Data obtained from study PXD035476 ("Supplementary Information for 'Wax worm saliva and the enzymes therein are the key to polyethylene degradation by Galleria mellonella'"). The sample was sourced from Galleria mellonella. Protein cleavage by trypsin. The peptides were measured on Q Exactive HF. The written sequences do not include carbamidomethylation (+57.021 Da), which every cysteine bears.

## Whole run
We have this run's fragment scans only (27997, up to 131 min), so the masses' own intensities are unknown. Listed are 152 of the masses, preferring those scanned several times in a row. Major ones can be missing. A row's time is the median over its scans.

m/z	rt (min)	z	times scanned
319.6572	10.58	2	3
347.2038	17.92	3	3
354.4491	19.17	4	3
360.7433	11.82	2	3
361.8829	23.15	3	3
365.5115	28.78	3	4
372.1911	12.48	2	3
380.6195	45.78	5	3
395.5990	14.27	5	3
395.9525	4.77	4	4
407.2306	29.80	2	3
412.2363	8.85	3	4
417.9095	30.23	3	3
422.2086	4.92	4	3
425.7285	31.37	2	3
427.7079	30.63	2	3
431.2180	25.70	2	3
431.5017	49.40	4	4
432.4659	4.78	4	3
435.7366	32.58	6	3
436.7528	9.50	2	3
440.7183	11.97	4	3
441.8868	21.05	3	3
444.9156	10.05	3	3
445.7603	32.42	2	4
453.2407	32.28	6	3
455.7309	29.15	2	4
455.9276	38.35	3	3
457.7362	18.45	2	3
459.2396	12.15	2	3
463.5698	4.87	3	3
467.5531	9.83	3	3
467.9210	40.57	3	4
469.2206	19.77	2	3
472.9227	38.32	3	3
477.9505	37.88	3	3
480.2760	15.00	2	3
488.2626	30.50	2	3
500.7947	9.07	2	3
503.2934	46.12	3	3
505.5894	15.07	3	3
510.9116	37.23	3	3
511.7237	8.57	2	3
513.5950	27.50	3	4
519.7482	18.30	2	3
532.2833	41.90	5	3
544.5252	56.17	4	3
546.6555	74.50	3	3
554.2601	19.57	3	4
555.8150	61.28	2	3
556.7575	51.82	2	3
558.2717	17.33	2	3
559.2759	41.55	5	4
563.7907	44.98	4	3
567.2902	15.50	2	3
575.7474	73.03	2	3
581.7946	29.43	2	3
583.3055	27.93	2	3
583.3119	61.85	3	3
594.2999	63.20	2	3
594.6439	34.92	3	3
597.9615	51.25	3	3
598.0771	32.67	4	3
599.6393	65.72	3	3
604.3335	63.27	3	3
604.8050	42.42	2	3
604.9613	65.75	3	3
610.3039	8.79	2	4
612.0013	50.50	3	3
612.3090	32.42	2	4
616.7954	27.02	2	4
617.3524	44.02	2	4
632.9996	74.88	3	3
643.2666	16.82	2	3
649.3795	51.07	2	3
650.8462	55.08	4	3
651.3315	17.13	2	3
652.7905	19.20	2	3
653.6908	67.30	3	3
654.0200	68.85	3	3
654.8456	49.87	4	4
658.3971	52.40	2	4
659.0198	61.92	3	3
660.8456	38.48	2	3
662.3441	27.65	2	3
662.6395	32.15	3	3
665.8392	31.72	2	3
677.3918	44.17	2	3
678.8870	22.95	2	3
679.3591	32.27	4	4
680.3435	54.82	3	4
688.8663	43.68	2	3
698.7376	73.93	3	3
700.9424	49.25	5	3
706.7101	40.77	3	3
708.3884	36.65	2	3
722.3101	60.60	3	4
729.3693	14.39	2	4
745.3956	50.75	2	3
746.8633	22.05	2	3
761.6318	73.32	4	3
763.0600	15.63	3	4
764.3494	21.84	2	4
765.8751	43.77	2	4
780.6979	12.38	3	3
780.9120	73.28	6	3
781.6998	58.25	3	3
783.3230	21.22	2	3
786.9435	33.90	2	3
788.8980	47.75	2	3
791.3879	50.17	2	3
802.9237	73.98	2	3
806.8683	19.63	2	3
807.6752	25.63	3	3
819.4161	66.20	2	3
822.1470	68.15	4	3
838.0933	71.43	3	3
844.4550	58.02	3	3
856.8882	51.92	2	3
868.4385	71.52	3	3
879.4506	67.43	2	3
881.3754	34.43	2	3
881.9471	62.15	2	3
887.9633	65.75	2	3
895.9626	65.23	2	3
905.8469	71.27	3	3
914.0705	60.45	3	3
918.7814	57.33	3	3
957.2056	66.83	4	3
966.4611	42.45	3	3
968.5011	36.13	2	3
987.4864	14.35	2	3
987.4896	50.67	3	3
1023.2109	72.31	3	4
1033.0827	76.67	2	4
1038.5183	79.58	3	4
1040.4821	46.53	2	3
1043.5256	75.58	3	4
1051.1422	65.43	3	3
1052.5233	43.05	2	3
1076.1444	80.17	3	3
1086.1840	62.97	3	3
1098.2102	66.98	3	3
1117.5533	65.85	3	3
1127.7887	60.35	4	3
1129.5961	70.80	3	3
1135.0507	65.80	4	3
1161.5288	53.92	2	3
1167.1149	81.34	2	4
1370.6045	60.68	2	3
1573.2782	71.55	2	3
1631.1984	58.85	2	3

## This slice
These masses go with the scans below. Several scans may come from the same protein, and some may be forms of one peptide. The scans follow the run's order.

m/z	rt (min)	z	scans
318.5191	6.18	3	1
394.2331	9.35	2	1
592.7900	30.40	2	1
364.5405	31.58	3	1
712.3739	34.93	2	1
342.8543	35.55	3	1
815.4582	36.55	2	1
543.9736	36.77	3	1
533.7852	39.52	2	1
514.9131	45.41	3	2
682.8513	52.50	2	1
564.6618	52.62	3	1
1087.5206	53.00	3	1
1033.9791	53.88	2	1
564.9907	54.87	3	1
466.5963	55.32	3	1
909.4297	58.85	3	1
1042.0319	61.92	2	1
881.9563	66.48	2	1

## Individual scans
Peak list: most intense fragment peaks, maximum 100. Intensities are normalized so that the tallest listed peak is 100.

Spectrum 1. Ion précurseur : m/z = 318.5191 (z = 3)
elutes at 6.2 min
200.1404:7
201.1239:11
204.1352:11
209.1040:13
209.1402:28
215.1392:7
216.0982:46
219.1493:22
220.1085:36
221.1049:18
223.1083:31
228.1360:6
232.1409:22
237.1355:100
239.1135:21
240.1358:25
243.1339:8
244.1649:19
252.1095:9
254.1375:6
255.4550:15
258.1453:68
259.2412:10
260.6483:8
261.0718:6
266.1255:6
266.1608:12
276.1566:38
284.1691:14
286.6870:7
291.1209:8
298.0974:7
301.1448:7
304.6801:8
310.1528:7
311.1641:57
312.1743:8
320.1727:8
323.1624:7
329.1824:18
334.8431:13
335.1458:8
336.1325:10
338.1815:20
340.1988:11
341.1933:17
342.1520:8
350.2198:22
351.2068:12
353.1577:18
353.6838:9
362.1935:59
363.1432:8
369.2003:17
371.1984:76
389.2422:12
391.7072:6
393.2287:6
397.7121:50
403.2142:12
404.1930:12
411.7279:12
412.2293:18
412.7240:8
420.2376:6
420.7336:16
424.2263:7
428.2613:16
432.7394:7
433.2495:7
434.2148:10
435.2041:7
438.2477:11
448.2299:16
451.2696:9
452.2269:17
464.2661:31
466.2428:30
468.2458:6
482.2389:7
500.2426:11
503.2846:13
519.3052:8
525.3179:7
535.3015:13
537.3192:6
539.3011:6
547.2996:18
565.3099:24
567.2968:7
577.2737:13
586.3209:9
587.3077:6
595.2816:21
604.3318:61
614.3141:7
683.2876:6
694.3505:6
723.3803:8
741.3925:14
Interpretation: LVHTNIEK (secure, 99%)
From: Uncharacterized protein DDB_G0283357-like (LOC113509570, A0A6J1W7G9)
Annotated peaks: 258.15 [y2-H2O] | 276.16 [y2] | 320.17 [int(VHT-H2O)] | 329.18 [int(TNI)] | 335.15 [int(HTN-H2O)] | 338.18 [int(VHT)] | 350.22 [b3] | 353.16 [int(HTN)] | 362.19 [y6-H2O^2+] | 371.20 [y6^2+] | 389.24 [y3] | 411.73 [y7-H2O^2+] | 420.73 [y7^2+] | 451.27 [b4] | 452.23 [int(VHTN)] | 466.24 [int(HTNI)] | 503.28 [y4] | 537.32 [a5] | 547.30 [b5-H2O] | 565.31 [b5] | 586.32 [y5-H2O] | 587.31 [y5-NH3] | 604.33 [y5] | 723.38 [y6-H2O] | 741.39 [y6]

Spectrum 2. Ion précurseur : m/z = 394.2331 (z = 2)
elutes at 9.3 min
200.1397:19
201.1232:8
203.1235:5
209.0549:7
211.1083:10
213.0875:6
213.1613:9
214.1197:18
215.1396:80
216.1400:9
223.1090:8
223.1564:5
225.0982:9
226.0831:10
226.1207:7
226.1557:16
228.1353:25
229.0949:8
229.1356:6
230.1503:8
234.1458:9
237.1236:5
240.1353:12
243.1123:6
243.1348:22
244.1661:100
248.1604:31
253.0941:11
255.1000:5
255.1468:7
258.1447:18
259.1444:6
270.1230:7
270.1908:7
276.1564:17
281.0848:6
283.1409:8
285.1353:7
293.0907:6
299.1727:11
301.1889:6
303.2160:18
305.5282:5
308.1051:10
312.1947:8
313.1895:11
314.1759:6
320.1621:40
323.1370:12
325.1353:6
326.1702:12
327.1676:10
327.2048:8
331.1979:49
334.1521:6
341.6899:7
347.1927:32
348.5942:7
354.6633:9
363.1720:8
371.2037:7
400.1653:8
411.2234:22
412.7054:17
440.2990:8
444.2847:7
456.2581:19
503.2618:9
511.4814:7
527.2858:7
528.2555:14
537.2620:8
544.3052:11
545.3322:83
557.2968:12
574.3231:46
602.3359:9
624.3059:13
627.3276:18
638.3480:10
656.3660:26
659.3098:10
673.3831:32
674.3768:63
Interpretation: LETLSPK (secure, 99%)
From: Uncharacterized protein DDB_G0283357-like (LOC113509570, A0A6J1W7G9)
Annotated peaks: 215.14 [a2] | 226.16 [y2-H2O] | 243.13 [b2] | 244.17 [y2] | 313.19 [y3-H2O] | 314.18 [y3-NH3] | 326.17 [b3-H2O] | 331.20 [y3] | 444.28 [y4] | 544.31 [b5] | 545.33 [y5] | 656.37 [y6-H2O] | 674.38 [y6]

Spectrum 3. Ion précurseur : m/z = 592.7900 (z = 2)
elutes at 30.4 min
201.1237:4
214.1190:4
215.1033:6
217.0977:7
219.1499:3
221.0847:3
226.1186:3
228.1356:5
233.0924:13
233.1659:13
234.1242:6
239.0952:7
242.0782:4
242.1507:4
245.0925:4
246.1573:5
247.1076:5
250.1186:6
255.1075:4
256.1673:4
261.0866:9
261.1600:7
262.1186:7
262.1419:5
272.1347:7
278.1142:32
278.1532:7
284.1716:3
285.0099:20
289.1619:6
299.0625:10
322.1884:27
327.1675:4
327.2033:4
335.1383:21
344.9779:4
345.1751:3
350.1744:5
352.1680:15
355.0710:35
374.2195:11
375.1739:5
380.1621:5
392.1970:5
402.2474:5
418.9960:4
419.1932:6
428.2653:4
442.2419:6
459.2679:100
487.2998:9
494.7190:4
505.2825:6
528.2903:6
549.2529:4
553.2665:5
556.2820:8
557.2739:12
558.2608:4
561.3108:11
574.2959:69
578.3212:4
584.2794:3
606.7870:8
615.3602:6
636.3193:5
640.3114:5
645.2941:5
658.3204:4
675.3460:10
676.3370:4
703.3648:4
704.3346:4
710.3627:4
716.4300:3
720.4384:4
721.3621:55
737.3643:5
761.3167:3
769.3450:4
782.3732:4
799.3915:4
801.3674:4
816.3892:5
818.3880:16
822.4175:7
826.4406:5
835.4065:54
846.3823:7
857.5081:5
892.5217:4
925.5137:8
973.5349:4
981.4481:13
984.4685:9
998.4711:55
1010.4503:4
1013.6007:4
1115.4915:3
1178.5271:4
Interpretation: SVYNFN[+0.9840]GLNR (secure, 99%)
From: Alpha-N-acetylglucosaminidase (LOC113522226, A0A6J1X2U4)
Annotated peaks: 228.14 [int(LN)] | 234.12 [int(NF-CO)] | 250.12 [int(YN-CO)] | 262.12 [int(NF)] | 272.13 [y2-NH3] | 278.11 [int(YN)] | 289.16 [y2] | 350.17 [b3] | 402.25 [y3] | 442.24 [y4-NH3] | 459.27 [y4] | 557.27 [y5-NH3] | 574.30 [y5] | 584.28 [precursor-NH3^2+] | 704.33 [y6-NH3] | 721.36 [y6] | 818.39 [y7-NH3] | 835.41 [y7] | 981.45 [y8-NH3] | 998.47 [y8] | 1010.45 [b9]

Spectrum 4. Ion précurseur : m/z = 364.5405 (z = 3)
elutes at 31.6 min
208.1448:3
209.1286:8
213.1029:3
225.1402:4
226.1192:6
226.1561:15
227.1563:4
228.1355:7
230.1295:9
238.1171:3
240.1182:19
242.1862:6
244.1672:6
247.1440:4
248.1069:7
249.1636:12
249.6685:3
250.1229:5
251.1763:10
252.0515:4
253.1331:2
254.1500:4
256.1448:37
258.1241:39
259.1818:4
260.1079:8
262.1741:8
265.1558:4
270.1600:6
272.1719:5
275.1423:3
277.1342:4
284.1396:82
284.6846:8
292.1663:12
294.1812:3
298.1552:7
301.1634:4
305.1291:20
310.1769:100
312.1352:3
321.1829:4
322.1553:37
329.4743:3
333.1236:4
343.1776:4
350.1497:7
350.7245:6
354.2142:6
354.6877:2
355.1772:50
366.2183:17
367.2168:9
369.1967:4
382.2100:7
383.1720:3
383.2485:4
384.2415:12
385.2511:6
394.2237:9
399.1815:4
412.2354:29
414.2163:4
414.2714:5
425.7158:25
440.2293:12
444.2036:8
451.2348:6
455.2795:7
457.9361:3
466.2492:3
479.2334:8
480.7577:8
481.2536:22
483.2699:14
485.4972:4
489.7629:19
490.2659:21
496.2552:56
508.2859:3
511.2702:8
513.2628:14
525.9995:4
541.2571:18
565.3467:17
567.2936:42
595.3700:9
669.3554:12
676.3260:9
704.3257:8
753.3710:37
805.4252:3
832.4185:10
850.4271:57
Interpretation: IKPWAWYK (secure, 99%)
From: Alpha-N-acetylglucosaminidase (LOC113522226, A0A6J1X2U4)
Annotated peaks: 240.12 [y3-NH3^2+] | 242.19 [b2] | 292.17 [y2-H2O] | 310.18 [y2] | 355.18 [int(PWA)] | 412.24 [int(KPW)] | 425.72 [y6^2+] | 444.20 [int(WAW)] | 479.23 [y3-NH3] | 481.25 [y7-NH3^2+] | 483.27 [int(KPWA)] | 489.76 [y7^2+] | 490.27 [y7^2+ isotope] | 496.26 [y3] | 541.26 [int(PWAW)] | 567.29 [y4] | 753.37 [y5] | 850.43 [y6]

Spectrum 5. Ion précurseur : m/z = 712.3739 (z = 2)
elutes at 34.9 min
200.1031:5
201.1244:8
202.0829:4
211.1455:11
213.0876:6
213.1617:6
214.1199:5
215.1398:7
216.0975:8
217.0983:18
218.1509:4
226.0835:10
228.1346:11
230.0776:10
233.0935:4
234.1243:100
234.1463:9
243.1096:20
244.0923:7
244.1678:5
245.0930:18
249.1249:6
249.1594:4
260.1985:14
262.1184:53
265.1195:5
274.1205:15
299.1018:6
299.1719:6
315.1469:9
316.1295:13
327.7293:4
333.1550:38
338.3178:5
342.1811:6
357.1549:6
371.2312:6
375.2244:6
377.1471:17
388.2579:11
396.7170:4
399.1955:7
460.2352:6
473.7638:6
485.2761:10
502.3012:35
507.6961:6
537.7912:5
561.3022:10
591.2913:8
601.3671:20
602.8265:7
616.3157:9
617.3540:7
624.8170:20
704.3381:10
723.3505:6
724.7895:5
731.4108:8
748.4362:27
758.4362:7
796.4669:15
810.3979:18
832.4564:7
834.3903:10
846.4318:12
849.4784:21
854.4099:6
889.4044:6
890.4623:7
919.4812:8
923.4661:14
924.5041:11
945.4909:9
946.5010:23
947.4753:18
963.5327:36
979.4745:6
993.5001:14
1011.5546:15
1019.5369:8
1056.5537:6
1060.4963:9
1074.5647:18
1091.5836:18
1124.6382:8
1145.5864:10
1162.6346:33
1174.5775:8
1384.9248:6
Interpretation: NFAQNTFVNQIK (secure, 99%)
From: Uncharacterized protein DDB_G0283357-like (LOC113509570, A0A6J1W7G9)
Annotated peaks: 200.10 [int(AQ)] | 214.12 [int(VN)] | 216.10 [int(NT)] | 234.12 [a2] | 243.11 [int(QN)] | 245.09 [b2-NH3] | 249.12 [int(TF)] | 260.20 [y2] | 262.12 [b2] | 315.15 [b3-H2O] | 316.13 [b3-NH3] | 333.16 [b3] | 371.23 [y3-NH3] | 388.26 [y3] | 485.28 [y4-NH3] | 502.30 [y4] | 537.79 [y9-NH3^2+] | 601.37 [y5] | 731.41 [y6-NH3] | 748.44 [y6] | 832.46 [y7-NH3] | 849.48 [y7] | 946.50 [y8-NH3] | 963.53 [y8] | 1074.56 [y9-NH3] | 1091.58 [y9] | 1145.59 [y10-NH3] | 1162.63 [y10]

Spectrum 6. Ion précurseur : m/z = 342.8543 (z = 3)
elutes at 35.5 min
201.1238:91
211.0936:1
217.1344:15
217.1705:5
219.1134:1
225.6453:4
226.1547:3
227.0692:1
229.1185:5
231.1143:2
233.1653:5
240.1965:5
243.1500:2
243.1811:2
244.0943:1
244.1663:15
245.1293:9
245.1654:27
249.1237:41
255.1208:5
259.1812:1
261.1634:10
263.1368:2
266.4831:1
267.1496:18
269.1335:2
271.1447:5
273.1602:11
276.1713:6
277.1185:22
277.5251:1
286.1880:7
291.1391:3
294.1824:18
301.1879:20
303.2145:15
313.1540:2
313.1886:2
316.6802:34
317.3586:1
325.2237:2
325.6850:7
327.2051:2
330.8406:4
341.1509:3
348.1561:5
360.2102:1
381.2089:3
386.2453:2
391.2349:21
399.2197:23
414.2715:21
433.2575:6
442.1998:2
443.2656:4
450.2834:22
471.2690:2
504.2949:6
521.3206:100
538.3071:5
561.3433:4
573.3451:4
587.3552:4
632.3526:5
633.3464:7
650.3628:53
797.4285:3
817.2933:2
Interpretation: DLFEAFKR as its M+1 isotope (secure, 99%)
From: Alpha-N-acetylglucosaminidase (LOC113522226, A0A6J1X2U4)
Annotated peaks: 201.12 [a2] | 217.13 [y3-NH3^2+] | 219.11 [int(AF)] | 225.65 [y3^2+] | 229.12 [b2] | 249.12 [int(FE-CO)] | 261.16 [y4^2+] | 266.48 [y6^3+] | 276.17 [int(FK)] | 277.12 [int(FE)] | 286.19 [y2-NH3] | 303.21 [y2] | 316.68 [y5-H2O^2+] | 325.69 [y5^2+] | 348.16 [int(FEA)] | 399.22 [y6^2+] | 433.26 [y3-NH3] | 450.28 [y3] | 504.29 [y4-NH3] | 521.32 [y4] | 632.35 [y5-H2O] | 650.36 [y5] | 797.43 [y6]

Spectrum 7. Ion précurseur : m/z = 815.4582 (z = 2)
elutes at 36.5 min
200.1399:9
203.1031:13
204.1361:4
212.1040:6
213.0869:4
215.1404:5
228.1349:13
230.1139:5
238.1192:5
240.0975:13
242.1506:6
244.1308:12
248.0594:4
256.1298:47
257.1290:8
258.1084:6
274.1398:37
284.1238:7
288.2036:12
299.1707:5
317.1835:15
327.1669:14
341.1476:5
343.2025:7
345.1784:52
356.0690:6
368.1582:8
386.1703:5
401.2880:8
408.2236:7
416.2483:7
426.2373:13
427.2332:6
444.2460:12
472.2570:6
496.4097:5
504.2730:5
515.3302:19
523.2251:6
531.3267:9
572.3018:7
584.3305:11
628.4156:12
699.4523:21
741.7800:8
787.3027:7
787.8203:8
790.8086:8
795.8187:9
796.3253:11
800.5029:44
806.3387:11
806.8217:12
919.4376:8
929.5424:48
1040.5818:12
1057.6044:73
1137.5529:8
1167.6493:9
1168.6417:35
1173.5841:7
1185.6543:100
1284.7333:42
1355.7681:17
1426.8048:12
Interpretation: TTAAVQQETALNIIR as its M+1 isotope (secure, 99%)
From: Alpha-N-acetylglucosaminidase (LOC113522226, A0A6J1X2U4)
Annotated peaks: 200.14 [int(VQ-CO)] | 203.10 [b2] | 228.13 [int(VQ)] | 230.11 [int(QE-CO)] | 240.10 [int(QE-H2O)] | 242.15 [int(AAV)] | 244.13 [int(TAA)] | 256.13 [b3-H2O] | 258.11 [int(QE)] | 274.14 [b3] | 288.20 [y2] | 299.17 [int(AVQ)] | 317.18 [a4] | 327.17 [b4-H2O] | 345.18 [b4] | 368.16 [int(QQE-H2O)] | 386.17 [int(QQE)] | 401.29 [y3] | 416.25 [a5] | 426.24 [b5-H2O] | 427.23 [int(AVQQ)] | 444.25 [b5] | 515.33 [y4] | 572.30 [b6] | 584.33 [y10-H2O^2+] | 628.42 [y5] | 699.45 [y6] | 800.50 [y7] | 929.54 [y8] | 1040.58 [y9-NH3] | 1057.60 [y9] | 1167.65 [y10-H2O] | 1168.64 [y10-NH3] | 1185.65 [y10] | 1284.73 [y11] | 1355.77 [y12] | 1426.80 [y13]

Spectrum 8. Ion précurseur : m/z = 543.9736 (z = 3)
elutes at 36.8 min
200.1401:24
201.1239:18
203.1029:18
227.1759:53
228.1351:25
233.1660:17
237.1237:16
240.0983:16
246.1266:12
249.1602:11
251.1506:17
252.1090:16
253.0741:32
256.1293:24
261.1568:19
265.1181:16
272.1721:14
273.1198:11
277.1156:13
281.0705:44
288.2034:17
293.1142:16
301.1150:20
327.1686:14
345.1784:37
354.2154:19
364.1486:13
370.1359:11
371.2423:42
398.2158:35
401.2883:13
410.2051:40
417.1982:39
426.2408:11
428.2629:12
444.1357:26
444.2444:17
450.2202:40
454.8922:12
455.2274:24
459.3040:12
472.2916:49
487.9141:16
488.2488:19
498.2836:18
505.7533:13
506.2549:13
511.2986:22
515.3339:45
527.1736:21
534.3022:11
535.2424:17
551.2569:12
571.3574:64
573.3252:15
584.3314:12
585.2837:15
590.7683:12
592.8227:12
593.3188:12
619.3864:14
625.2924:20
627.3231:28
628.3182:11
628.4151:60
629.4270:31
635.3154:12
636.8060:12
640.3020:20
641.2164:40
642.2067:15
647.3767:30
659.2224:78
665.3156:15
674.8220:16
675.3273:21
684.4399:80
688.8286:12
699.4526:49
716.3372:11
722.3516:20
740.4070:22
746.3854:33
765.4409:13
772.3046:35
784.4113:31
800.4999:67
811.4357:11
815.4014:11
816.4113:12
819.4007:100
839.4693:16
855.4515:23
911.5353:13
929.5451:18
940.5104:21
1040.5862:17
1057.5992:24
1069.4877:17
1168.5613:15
Interpretation: TTAAVQQETALNIIR as its M+1 isotope (secure, 99%)
From: Alpha-N-acetylglucosaminidase (LOC113522226, A0A6J1X2U4)
Annotated peaks: 203.10 [b2] | 256.13 [b3-H2O] | 288.20 [y2] | 327.17 [b4-H2O] | 345.18 [b4] | 401.29 [y3] | 444.24 [b5] | 515.33 [y4] | 584.33 [y10-H2O^2+] | 628.42 [y5] | 699.45 [y6] | 800.50 [y7] | 911.54 [y8-H2O] | 929.55 [y8] | 1057.60 [y9]

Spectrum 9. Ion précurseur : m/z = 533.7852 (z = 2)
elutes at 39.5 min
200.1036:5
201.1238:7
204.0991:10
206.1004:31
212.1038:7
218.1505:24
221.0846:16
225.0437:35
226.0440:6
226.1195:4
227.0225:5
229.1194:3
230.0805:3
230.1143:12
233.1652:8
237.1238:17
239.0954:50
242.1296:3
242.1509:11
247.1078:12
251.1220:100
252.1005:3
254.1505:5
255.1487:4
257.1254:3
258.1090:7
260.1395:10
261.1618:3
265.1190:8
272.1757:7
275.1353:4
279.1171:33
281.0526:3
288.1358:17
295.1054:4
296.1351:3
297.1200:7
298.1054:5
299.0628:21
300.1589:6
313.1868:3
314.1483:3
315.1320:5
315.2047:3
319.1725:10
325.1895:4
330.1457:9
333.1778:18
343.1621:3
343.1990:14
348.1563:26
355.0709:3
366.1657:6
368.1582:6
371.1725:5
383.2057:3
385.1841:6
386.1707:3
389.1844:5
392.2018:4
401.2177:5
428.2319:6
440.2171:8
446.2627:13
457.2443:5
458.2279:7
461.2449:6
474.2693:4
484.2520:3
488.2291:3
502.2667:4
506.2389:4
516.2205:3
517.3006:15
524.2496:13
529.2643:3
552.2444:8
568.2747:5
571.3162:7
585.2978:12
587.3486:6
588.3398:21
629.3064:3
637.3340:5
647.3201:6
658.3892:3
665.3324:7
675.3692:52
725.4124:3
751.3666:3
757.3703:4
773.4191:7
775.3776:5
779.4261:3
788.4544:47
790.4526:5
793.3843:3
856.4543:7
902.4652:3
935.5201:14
Interpretation: MFLSAALDAK (secure, 99%)
From: Alpha-N-acetylglucosaminidase (LOC113522226, A0A6J1X2U4)
Annotated peaks: 201.12 [y2-NH3] | 212.10 [int(SAA-H2O)] | 218.15 [y2] | 230.11 [int(SAA)] | 251.12 [a2] | 279.12 [b2] | 300.16 [int(ALD)] | 333.18 [y3] | 343.20 [int(LSAA)] | 392.20 [b3] | 446.26 [y4] | 517.30 [y5] | 571.32 [y6-NH3] | 588.34 [y6] | 675.37 [y7] | 788.45 [y8] | 935.52 [y9]

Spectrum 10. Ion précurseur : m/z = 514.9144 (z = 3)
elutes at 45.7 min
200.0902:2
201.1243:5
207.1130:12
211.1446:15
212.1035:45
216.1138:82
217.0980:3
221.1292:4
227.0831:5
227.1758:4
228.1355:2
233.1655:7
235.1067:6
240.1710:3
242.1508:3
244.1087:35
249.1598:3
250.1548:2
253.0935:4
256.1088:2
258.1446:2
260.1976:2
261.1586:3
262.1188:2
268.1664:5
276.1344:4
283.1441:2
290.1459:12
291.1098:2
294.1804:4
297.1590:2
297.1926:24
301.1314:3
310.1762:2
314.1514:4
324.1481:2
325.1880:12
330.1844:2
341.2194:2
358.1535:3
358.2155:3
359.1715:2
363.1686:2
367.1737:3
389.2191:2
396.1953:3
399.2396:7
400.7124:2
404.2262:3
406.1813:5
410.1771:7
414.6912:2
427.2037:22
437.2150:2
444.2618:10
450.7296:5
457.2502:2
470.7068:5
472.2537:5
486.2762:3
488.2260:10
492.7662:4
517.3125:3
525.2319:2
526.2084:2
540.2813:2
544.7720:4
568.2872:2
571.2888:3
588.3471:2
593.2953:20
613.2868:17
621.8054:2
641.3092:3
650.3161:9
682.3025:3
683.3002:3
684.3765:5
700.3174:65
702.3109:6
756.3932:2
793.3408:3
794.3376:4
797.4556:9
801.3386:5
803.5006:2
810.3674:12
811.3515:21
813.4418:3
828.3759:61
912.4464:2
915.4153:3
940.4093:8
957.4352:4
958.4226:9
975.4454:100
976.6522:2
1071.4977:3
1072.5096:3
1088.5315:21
Interpretation: GWGGPLFQSWHDR (secure, 99%)
From: Alpha-N-acetylglucosaminidase (LOC113522226, A0A6J1X2U4)
Annotated peaks: 211.14 [int(PL)] | 212.10 [int(GGP)] | 216.11 [a2] | 233.17 [int(LF-CO)] | 244.11 [b2] | 253.09 [int(HD)] | 261.16 [int(LF)] | 268.17 [int(GPL)] | 276.13 [int(FQ)] | 290.15 [y2] | 301.13 [b3] | 324.15 [int(WH)] | 325.19 [int(GGPL)] | 358.15 [b4] | 358.22 [int(PLF)] | 363.17 [int(FQS)] | 389.22 [int(LFQ)] | 406.18 [y6-NH3^2+] | 410.18 [y3-NH3] | 414.69 [y6^2+] | 427.20 [y3] | 488.23 [y7^2+] | 526.21 [int(SWHD)] | 544.77 [y8^2+] | 568.29 [b6] | 593.30 [y9^2+] | 613.29 [y4] | 621.81 [y10^2+] | 641.31 [y11-H2O^2+] | 650.32 [y11^2+] | 682.30 [y5-H2O] | 700.32 [y5] | 810.37 [y6-H2O] | 811.35 [y6-NH3] | 828.38 [y6] | 912.45 [b9-H2O] | 957.44 [y7-H2O] | 958.42 [y7-NH3] | 975.45 [y7] | 1071.50 [y8-NH3] | 1072.51 [y8-NH3 isotope] | 1088.53 [y8]

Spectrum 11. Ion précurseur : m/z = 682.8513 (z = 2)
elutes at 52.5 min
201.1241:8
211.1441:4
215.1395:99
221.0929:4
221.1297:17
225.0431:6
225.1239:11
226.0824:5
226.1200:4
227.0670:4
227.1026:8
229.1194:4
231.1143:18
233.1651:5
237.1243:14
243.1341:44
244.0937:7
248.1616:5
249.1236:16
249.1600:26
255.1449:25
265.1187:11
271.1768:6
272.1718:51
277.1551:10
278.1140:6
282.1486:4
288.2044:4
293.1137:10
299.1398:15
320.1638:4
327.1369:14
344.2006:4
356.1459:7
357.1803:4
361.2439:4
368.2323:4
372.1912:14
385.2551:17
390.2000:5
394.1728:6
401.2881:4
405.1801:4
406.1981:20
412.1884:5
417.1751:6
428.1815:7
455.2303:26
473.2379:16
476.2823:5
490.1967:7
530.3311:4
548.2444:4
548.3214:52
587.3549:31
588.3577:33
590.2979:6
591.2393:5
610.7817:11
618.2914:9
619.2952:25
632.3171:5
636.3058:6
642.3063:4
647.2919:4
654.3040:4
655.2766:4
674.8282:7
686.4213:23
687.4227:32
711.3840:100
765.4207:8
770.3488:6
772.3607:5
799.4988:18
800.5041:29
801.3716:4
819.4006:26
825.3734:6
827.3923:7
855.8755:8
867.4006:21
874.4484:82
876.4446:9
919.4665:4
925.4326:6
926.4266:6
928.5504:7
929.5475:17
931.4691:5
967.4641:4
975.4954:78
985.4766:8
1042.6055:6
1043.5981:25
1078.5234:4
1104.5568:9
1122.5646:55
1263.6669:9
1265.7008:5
Interpretation: ELFTYYYIPR (secure, 99%)
From: Alpha-N-acetylglucosaminidase (LOC113522226, A0A6J1X2U4)
Annotated peaks: 211.14 [int(IP)] | 215.14 [a2] | 221.13 [int(FT-CO)] | 225.12 [b2-H2O] | 231.11 [int(FT-H2O)] | 237.12 [int(TY-CO)] | 243.13 [b2] | 249.12 [int(FT)] | 249.16 [int(YI-CO)] | 255.14 [y2-NH3] | 265.12 [int(TY)] | 272.17 [y2] | 277.16 [int(YI)] | 299.14 [int(YY-CO)] | 327.14 [int(YY)] | 368.23 [y3-NH3] | 372.19 [b3-H2O] | 385.26 [y3] | 390.20 [b3] | 412.19 [int(FTY)] | 428.18 [int(TYY)] | 473.24 [b4-H2O] | 490.20 [int(YYY)] | 548.32 [y4] | 636.31 [b5-H2O] | 711.38 [y5] | 874.45 [y6] | 975.50 [y7] | 1104.56 [y8-H2O] | 1122.56 [y8]

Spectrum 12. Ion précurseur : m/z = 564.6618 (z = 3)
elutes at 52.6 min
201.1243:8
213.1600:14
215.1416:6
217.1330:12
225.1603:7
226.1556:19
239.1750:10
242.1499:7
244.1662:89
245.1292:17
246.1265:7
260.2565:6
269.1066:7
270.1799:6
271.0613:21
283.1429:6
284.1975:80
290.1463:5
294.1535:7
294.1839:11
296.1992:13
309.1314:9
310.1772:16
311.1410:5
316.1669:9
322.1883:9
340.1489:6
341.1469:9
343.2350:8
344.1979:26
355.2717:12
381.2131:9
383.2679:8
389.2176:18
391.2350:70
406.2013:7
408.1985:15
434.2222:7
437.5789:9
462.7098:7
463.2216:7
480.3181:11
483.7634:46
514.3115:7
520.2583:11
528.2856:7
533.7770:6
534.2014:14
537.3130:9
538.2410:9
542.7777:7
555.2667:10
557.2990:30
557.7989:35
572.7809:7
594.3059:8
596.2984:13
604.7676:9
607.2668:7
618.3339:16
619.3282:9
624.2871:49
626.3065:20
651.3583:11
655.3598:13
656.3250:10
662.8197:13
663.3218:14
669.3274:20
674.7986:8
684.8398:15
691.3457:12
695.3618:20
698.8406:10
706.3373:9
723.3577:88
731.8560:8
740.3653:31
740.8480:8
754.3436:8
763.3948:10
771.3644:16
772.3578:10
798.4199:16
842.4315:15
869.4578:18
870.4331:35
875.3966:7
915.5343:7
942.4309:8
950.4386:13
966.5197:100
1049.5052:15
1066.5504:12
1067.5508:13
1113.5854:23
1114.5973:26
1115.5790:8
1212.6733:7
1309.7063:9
Interpretation: LGIVPVFPAFNGHVPK (secure, 99%)
From: Alpha-N-acetylglucosaminidase (LOC113522226, A0A6J1X2U4)
Annotated peaks: 226.16 [y2-H2O] | 244.17 [y2] | 270.18 [int(GIV)] | 284.20 [b3] | 296.20 [int(VPV)] | 309.13 [int(NGH)] | 316.17 [int(FPA)] | 343.24 [y3] | 344.20 [int(PVF)] | 355.27 [a4] | 383.27 [b4] | 408.20 [int(NGHV)] | 480.32 [b5] | 483.76 [y9^2+] | 537.31 [y5] | 557.30 [y10^2+] | 557.80 [y10^2+ isotope] | 624.29 [int(PAFNGH)] | 651.36 [y6] | 655.36 [y12^2+] | 798.42 [y7] | 869.46 [y8] | 966.52 [y9] | 1113.59 [y10] | 1114.60 [y10 isotope] | 1212.67 [b12] | 1309.71 [y12]

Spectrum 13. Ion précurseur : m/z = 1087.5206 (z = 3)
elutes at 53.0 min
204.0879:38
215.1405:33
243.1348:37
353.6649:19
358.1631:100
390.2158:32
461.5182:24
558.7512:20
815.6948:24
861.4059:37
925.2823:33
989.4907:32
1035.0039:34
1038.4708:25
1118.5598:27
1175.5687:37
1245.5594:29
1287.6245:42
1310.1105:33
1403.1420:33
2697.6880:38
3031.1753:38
Interpretation: IEDVGQQSQNSWDKLEDLGQ[+0.9840]QTQNQWGK (outside chance, 30%); or IEDVGQQSQNSWDKLEDLGQQTQN[+0.9840]QWGK (outside chance, 10%); or IEDVGQQSQNSWDKLEDLGQQTQNQWGK as its M+1 isotope (outside chance, 10%); or something unlisted (uncertain, 50%)
From: Uncharacterized protein DDB_G0283357-like (LOC113509570, A0A6J1W7G9), if the peptide is right
Annotated peaks (top candidate): 215.14 [a2] | 243.13 [b2] | 358.16 [b3] | 390.22 [y3] | 989.49 [y8] | 1310.11 [y22^2+]

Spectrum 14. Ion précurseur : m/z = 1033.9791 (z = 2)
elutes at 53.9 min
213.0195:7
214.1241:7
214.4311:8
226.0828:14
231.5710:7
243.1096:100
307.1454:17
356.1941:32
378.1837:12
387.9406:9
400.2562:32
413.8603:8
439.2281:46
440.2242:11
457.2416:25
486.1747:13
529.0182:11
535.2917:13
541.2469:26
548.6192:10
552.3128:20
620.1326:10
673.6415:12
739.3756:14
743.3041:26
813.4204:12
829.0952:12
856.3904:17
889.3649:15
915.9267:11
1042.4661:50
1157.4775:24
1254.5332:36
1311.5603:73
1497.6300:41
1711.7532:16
Interpretation: NQITLWGPN[+0.9840]GEISDYACK (secure, 98%)
From: Alpha-N-acetylglucosaminidase (LOC113522226, A0A6J1X2U4)
Annotated peaks: 226.08 [b2-NH3] | 243.11 [b2] | 307.15 [y2] | 356.19 [b3] | 378.18 [y3] | 439.23 [b4-H2O] | 457.24 [b4] | 541.25 [y4] | 552.31 [b5-H2O] | 739.38 [b6-NH3] | 743.30 [y6] | 813.42 [b7] | 856.39 [y7] | 1042.47 [y9] | 1157.48 [y10] | 1254.53 [y11] | 1311.56 [y12] | 1497.63 [y13] | 1711.75 [y15]

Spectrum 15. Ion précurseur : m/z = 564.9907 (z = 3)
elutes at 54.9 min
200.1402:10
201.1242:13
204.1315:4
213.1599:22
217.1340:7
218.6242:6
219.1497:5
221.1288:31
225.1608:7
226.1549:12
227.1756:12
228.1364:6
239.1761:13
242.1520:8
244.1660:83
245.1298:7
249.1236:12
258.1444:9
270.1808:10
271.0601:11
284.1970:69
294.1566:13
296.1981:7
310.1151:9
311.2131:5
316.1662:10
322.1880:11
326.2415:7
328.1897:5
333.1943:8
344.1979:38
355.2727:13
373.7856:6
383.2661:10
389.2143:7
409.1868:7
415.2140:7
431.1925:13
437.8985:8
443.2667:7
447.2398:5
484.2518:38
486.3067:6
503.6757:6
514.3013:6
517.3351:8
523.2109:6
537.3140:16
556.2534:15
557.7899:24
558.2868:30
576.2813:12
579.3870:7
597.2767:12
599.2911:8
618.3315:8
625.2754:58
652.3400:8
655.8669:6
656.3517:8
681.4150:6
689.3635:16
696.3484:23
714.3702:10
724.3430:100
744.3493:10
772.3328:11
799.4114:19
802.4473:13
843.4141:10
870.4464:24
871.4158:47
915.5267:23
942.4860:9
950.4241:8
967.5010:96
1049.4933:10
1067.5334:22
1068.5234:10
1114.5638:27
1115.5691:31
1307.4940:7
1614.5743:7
Against scan 12, the neutral mass is about 0.99 Da heavier. Shared peaks include that scan's b3, b4, y2 and y5. Shifted by that mass, divided by the ion's charge: scan 12's y6 to 652.34, y7 to 799.41, y8 to 870.45, y9 to 967.50, y9^2+ to 484.25.
Interpretation: LGIVPVFPAFN[+0.9840]GHVPK (secure, 99%)
From: Alpha-N-acetylglucosaminidase (LOC113522226, A0A6J1X2U4)
Annotated peaks: 226.15 [y2-H2O] | 244.17 [y2] | 270.18 [int(GIV)] | 284.20 [b3] | 294.16 [int(GHV)] | 296.20 [int(VPV)] | 310.12 [int(N[+0.9840]GH)] | 316.17 [int(FPA)] | 344.20 [int(PVF)] | 355.27 [a4] | 383.27 [b4] | 409.19 [int(N[+0.9840]GHV)] | 431.19 [int(PAFN[+0.9840])] | 443.27 [int(VPVF)] | 484.25 [y9^2+] | 537.31 [y5] | 557.79 [y10^2+] | 558.29 [y10^2+ isotope] | 579.39 [b6] | 625.28 [int(PAFN[+0.9840]GH)] | 652.34 [y6] | 799.41 [y7] | 870.45 [y8] | 967.50 [y9] | 1114.56 [y10] | 1115.57 [y10 isotope]

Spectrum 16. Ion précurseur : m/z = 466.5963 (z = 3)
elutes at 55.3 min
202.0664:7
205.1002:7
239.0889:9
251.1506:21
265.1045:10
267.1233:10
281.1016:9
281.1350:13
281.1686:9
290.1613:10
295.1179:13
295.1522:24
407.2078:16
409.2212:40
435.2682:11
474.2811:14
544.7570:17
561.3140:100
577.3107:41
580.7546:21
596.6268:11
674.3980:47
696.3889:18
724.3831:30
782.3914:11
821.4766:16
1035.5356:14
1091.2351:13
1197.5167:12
Interpretation: HLTGPAFLSWLR (secure, 99%)
From: Alpha-N-acetylglucosaminidase (LOC113522226, A0A6J1X2U4)
Annotated peaks: 251.15 [b2] | 409.22 [b4] | 474.28 [y3] | 561.31 [y4] | 577.31 [b6] | 674.40 [y5] | 696.39 [a7] | 724.38 [b7] | 821.48 [y6]

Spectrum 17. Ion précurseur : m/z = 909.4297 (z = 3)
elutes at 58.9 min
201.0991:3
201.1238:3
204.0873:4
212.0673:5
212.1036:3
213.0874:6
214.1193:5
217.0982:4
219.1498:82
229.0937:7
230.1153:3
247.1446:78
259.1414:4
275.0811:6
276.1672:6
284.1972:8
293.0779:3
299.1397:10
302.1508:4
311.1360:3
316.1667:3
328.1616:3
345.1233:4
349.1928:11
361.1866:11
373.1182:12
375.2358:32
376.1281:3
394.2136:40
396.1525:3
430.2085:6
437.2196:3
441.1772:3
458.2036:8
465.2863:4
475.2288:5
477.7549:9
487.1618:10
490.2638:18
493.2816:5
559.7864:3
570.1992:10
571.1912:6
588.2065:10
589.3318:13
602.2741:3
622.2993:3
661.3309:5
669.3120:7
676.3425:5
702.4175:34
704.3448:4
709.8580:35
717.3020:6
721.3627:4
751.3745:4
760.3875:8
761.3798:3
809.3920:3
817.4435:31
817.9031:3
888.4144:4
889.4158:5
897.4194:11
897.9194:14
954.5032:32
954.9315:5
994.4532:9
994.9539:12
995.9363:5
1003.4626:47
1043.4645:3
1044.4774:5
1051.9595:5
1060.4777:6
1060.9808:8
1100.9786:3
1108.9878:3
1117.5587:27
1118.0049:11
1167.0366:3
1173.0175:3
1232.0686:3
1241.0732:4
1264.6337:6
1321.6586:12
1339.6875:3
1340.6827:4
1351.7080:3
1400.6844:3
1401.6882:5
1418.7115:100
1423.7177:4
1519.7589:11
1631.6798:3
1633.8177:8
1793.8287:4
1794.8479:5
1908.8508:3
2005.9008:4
Interpretation: FVFVNNPDCNTPGFYHDLVDVTR (secure, 99%)
From: Alpha-N-acetylglucosaminidase (LOC113522226, A0A6J1X2U4)
Annotated peaks: 201.10 [int(NN-CO)] | 201.12 [int(VT)] | 212.10 [int(NP)] | 213.09 [int(PD)] | 214.12 [int(VN)] | 219.15 [a2] | 229.09 [int(NN)] | 247.14 [b2] | 259.14 [y2-NH3] | 275.08 [int(CN)] | 276.17 [y2] | 302.15 [int(PGF)] | 328.16 [int(VNN)] | 361.19 [int(FVN)] | 373.12 [int(PDC)] | 375.24 [y3] | 376.13 [int(CNT)] | 394.21 [b3] | 441.18 [int(NNPD)] | 465.29 [a4] | 475.23 [int(FVNN)] | 477.75 [y8^2+] | 487.16 [int(NPDC)] | 490.26 [y4] | 493.28 [b4] | 588.21 [int(PDCNT)] | 589.33 [y5] | 602.27 [int(PGFYH)] | 661.33 [y11^2+] | 702.42 [y6] | 704.34 [b6-NH3] | 709.86 [y12^2+] | 717.30 [int(PGFYHD)] | 721.36 [b6] | 751.37 [y13-H2O^2+] | 760.39 [y13^2+] | 817.44 [y7] | 888.41 [y15-H2O^2+] | 897.42 [y15^2+] | 897.92 [y15^2+ isotope] | 954.50 [y8] | 954.93 [y16^2+] | 994.45 [y17-H2O^2+] | 994.95 [y17-NH3^2+] | 1003.46 [y17^2+] | 1051.96 [y18-NH3^2+] | 1060.48 [y18^2+] | 1060.98 [y18^2+ isotope] | 1108.99 [y19-NH3^2+] | 1117.56 [y9] | 1167.04 [y20^2+] | 1232.07 [y21-NH3^2+] | 1264.63 [y10] | 1321.66 [y11] | 1401.69 [y12-NH3] | 1418.71 [y12] | 1519.76 [y13] | 1793.83 [y15] | 1908.85 [y16] | 2005.90 [y17]

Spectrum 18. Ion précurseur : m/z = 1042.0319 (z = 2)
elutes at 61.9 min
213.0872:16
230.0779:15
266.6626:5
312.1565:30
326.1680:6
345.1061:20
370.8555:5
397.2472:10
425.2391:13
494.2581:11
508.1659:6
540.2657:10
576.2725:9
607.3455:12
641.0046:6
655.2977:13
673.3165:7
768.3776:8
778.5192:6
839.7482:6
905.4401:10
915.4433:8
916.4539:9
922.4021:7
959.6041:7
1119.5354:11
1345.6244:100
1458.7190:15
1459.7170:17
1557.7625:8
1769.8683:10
Interpretation: ISLPDVLPEVDETVTANDR (probable, 90%)
From: Alpha-N-acetylglucosaminidase (LOC113522226, A0A6J1X2U4)
Annotated peaks: 213.09 [int(PD)] | 230.08 [int(ND)] | 312.16 [int(PDV)] | 425.24 [int(LPDV)] | 576.27 [y5] | 607.35 [b6-H2O] | 673.32 [y12^2+] | 905.44 [y8] | 1119.54 [y10] | 1345.62 [y12] | 1458.72 [y13] | 1459.72 [y13 isotope] | 1557.76 [y14] | 1769.87 [y16]

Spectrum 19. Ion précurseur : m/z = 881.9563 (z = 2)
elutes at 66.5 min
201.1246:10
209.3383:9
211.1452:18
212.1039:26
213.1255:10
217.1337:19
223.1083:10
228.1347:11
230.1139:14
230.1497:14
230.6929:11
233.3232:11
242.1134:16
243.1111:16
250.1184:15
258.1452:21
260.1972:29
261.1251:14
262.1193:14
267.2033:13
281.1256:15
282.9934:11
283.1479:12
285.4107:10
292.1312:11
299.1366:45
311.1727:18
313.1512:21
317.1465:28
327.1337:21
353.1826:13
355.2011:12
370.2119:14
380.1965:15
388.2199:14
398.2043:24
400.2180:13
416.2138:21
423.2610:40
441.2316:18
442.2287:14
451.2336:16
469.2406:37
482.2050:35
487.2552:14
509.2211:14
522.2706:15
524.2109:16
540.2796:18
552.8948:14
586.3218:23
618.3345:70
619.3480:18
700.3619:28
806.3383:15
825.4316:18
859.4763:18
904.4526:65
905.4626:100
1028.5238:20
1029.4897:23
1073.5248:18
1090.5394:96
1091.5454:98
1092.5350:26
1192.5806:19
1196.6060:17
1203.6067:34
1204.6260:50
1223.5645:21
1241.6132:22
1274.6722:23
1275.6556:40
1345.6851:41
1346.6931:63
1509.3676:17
Interpretation: ASTGVAALWGFNYYLK as its M+2 isotope (secure, 99%)
From: Alpha-N-acetylglucosaminidase (LOC113522226, A0A6J1X2U4)
Annotated peaks: 228.13 [int(GVA)] | 242.11 [b3-H2O] | 258.15 [int(TGV)] | 260.20 [y2] | 299.14 [b4-H2O] | 317.15 [b4] | 388.22 [a5] | 398.20 [b5-H2O] | 416.21 [b5] | 423.26 [y3] | 469.24 [b6-H2O] | 482.21 [int(GFNY)] | 487.26 [b6] | 540.28 [b7-H2O] | 586.32 [y4] | 700.36 [y5] | 904.45 [y7] | 905.46 [y7 isotope] | 1073.52 [y8-NH3] | 1090.54 [y8] | 1091.55 [y8 isotope] | 1203.61 [y9] | 1274.67 [y10] | 1345.69 [y11] | 1346.69 [y11 isotope]

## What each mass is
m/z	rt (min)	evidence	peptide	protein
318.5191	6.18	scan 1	LVHTNIEK	Uncharacterized protein DDB_G0283357-like (A0A6J1W7G9)
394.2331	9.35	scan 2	LETLSPK	Uncharacterized protein DDB_G0283357-like (A0A6J1W7G9)
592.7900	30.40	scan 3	SVYNFN[+0.9840]GLNR	Alpha-N-acetylglucosaminidase (A0A6J1X2U4)
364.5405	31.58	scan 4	IKPWAWYK	Alpha-N-acetylglucosaminidase (A0A6J1X2U4)
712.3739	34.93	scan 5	NFAQNTFVNQIK	Uncharacterized protein DDB_G0283357-like (A0A6J1W7G9)
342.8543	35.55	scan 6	DLFEAFKR as its M+1 isotope	Alpha-N-acetylglucosaminidase (A0A6J1X2U4)
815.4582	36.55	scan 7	TTAAVQQETALNIIR as its M+1 isotope	Alpha-N-acetylglucosaminidase (A0A6J1X2U4)
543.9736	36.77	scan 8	TTAAVQQETALNIIR as its M+1 isotope	Alpha-N-acetylglucosaminidase (A0A6J1X2U4)
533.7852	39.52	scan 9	MFLSAALDAK	Alpha-N-acetylglucosaminidase (A0A6J1X2U4)
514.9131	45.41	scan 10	GWGGPLFQSWHDR	Alpha-N-acetylglucosaminidase (A0A6J1X2U4)
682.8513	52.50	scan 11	ELFTYYYIPR	Alpha-N-acetylglucosaminidase (A0A6J1X2U4)
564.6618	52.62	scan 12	LGIVPVFPAFNGHVPK	Alpha-N-acetylglucosaminidase (A0A6J1X2U4)
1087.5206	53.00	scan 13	IEDVGQQSQNSWDKLEDLGQ[+0.9840]QTQNQWGK (only a guess)	Uncharacterized protein DDB_G0283357-like (A0A6J1W7G9), if the peptide is right
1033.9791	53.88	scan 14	NQITLWGPN[+0.9840]GEISDYACK	Alpha-N-acetylglucosaminidase (A0A6J1X2U4)
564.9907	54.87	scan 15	LGIVPVFPAFN[+0.9840]GHVPK	Alpha-N-acetylglucosaminidase (A0A6J1X2U4)
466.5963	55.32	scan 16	HLTGPAFLSWLR	Alpha-N-acetylglucosaminidase (A0A6J1X2U4)
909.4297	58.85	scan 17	FVFVNNPDCNTPGFYHDLVDVTR	Alpha-N-acetylglucosaminidase (A0A6J1X2U4)
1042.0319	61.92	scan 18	ISLPDVLPEVDETVTANDR	Alpha-N-acetylglucosaminidase (A0A6J1X2U4)
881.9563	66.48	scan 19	ASTGVAALWGFNYYLK as its M+2 isotope	Alpha-N-acetylglucosaminidase (A0A6J1X2U4)

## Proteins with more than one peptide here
- Scans 1, 2 and 5: 3 peptides of Uncharacterized protein DDB_G0283357-like (LOC113509570, A0A6J1W7G9). These scans cover residues 829-835, 982-989 and 1012-1023 of its 1406 residues. Scan 13 may belong here too.
- Scans 3, 4, 6, 7, 8, 9, 10, 11, 12, 14, 15, 16, 17, 18 and 19: 13 peptides of Alpha-N-acetylglucosaminidase (LOC113522226, A0A6J1X2U4). These scans cover residues 32-46, 85-100, 114-132, 196-207, 213-225, 240-255, 502-511, 526-533, 536-566, 643-660, 664-673 and 676-685 of its 782 residues.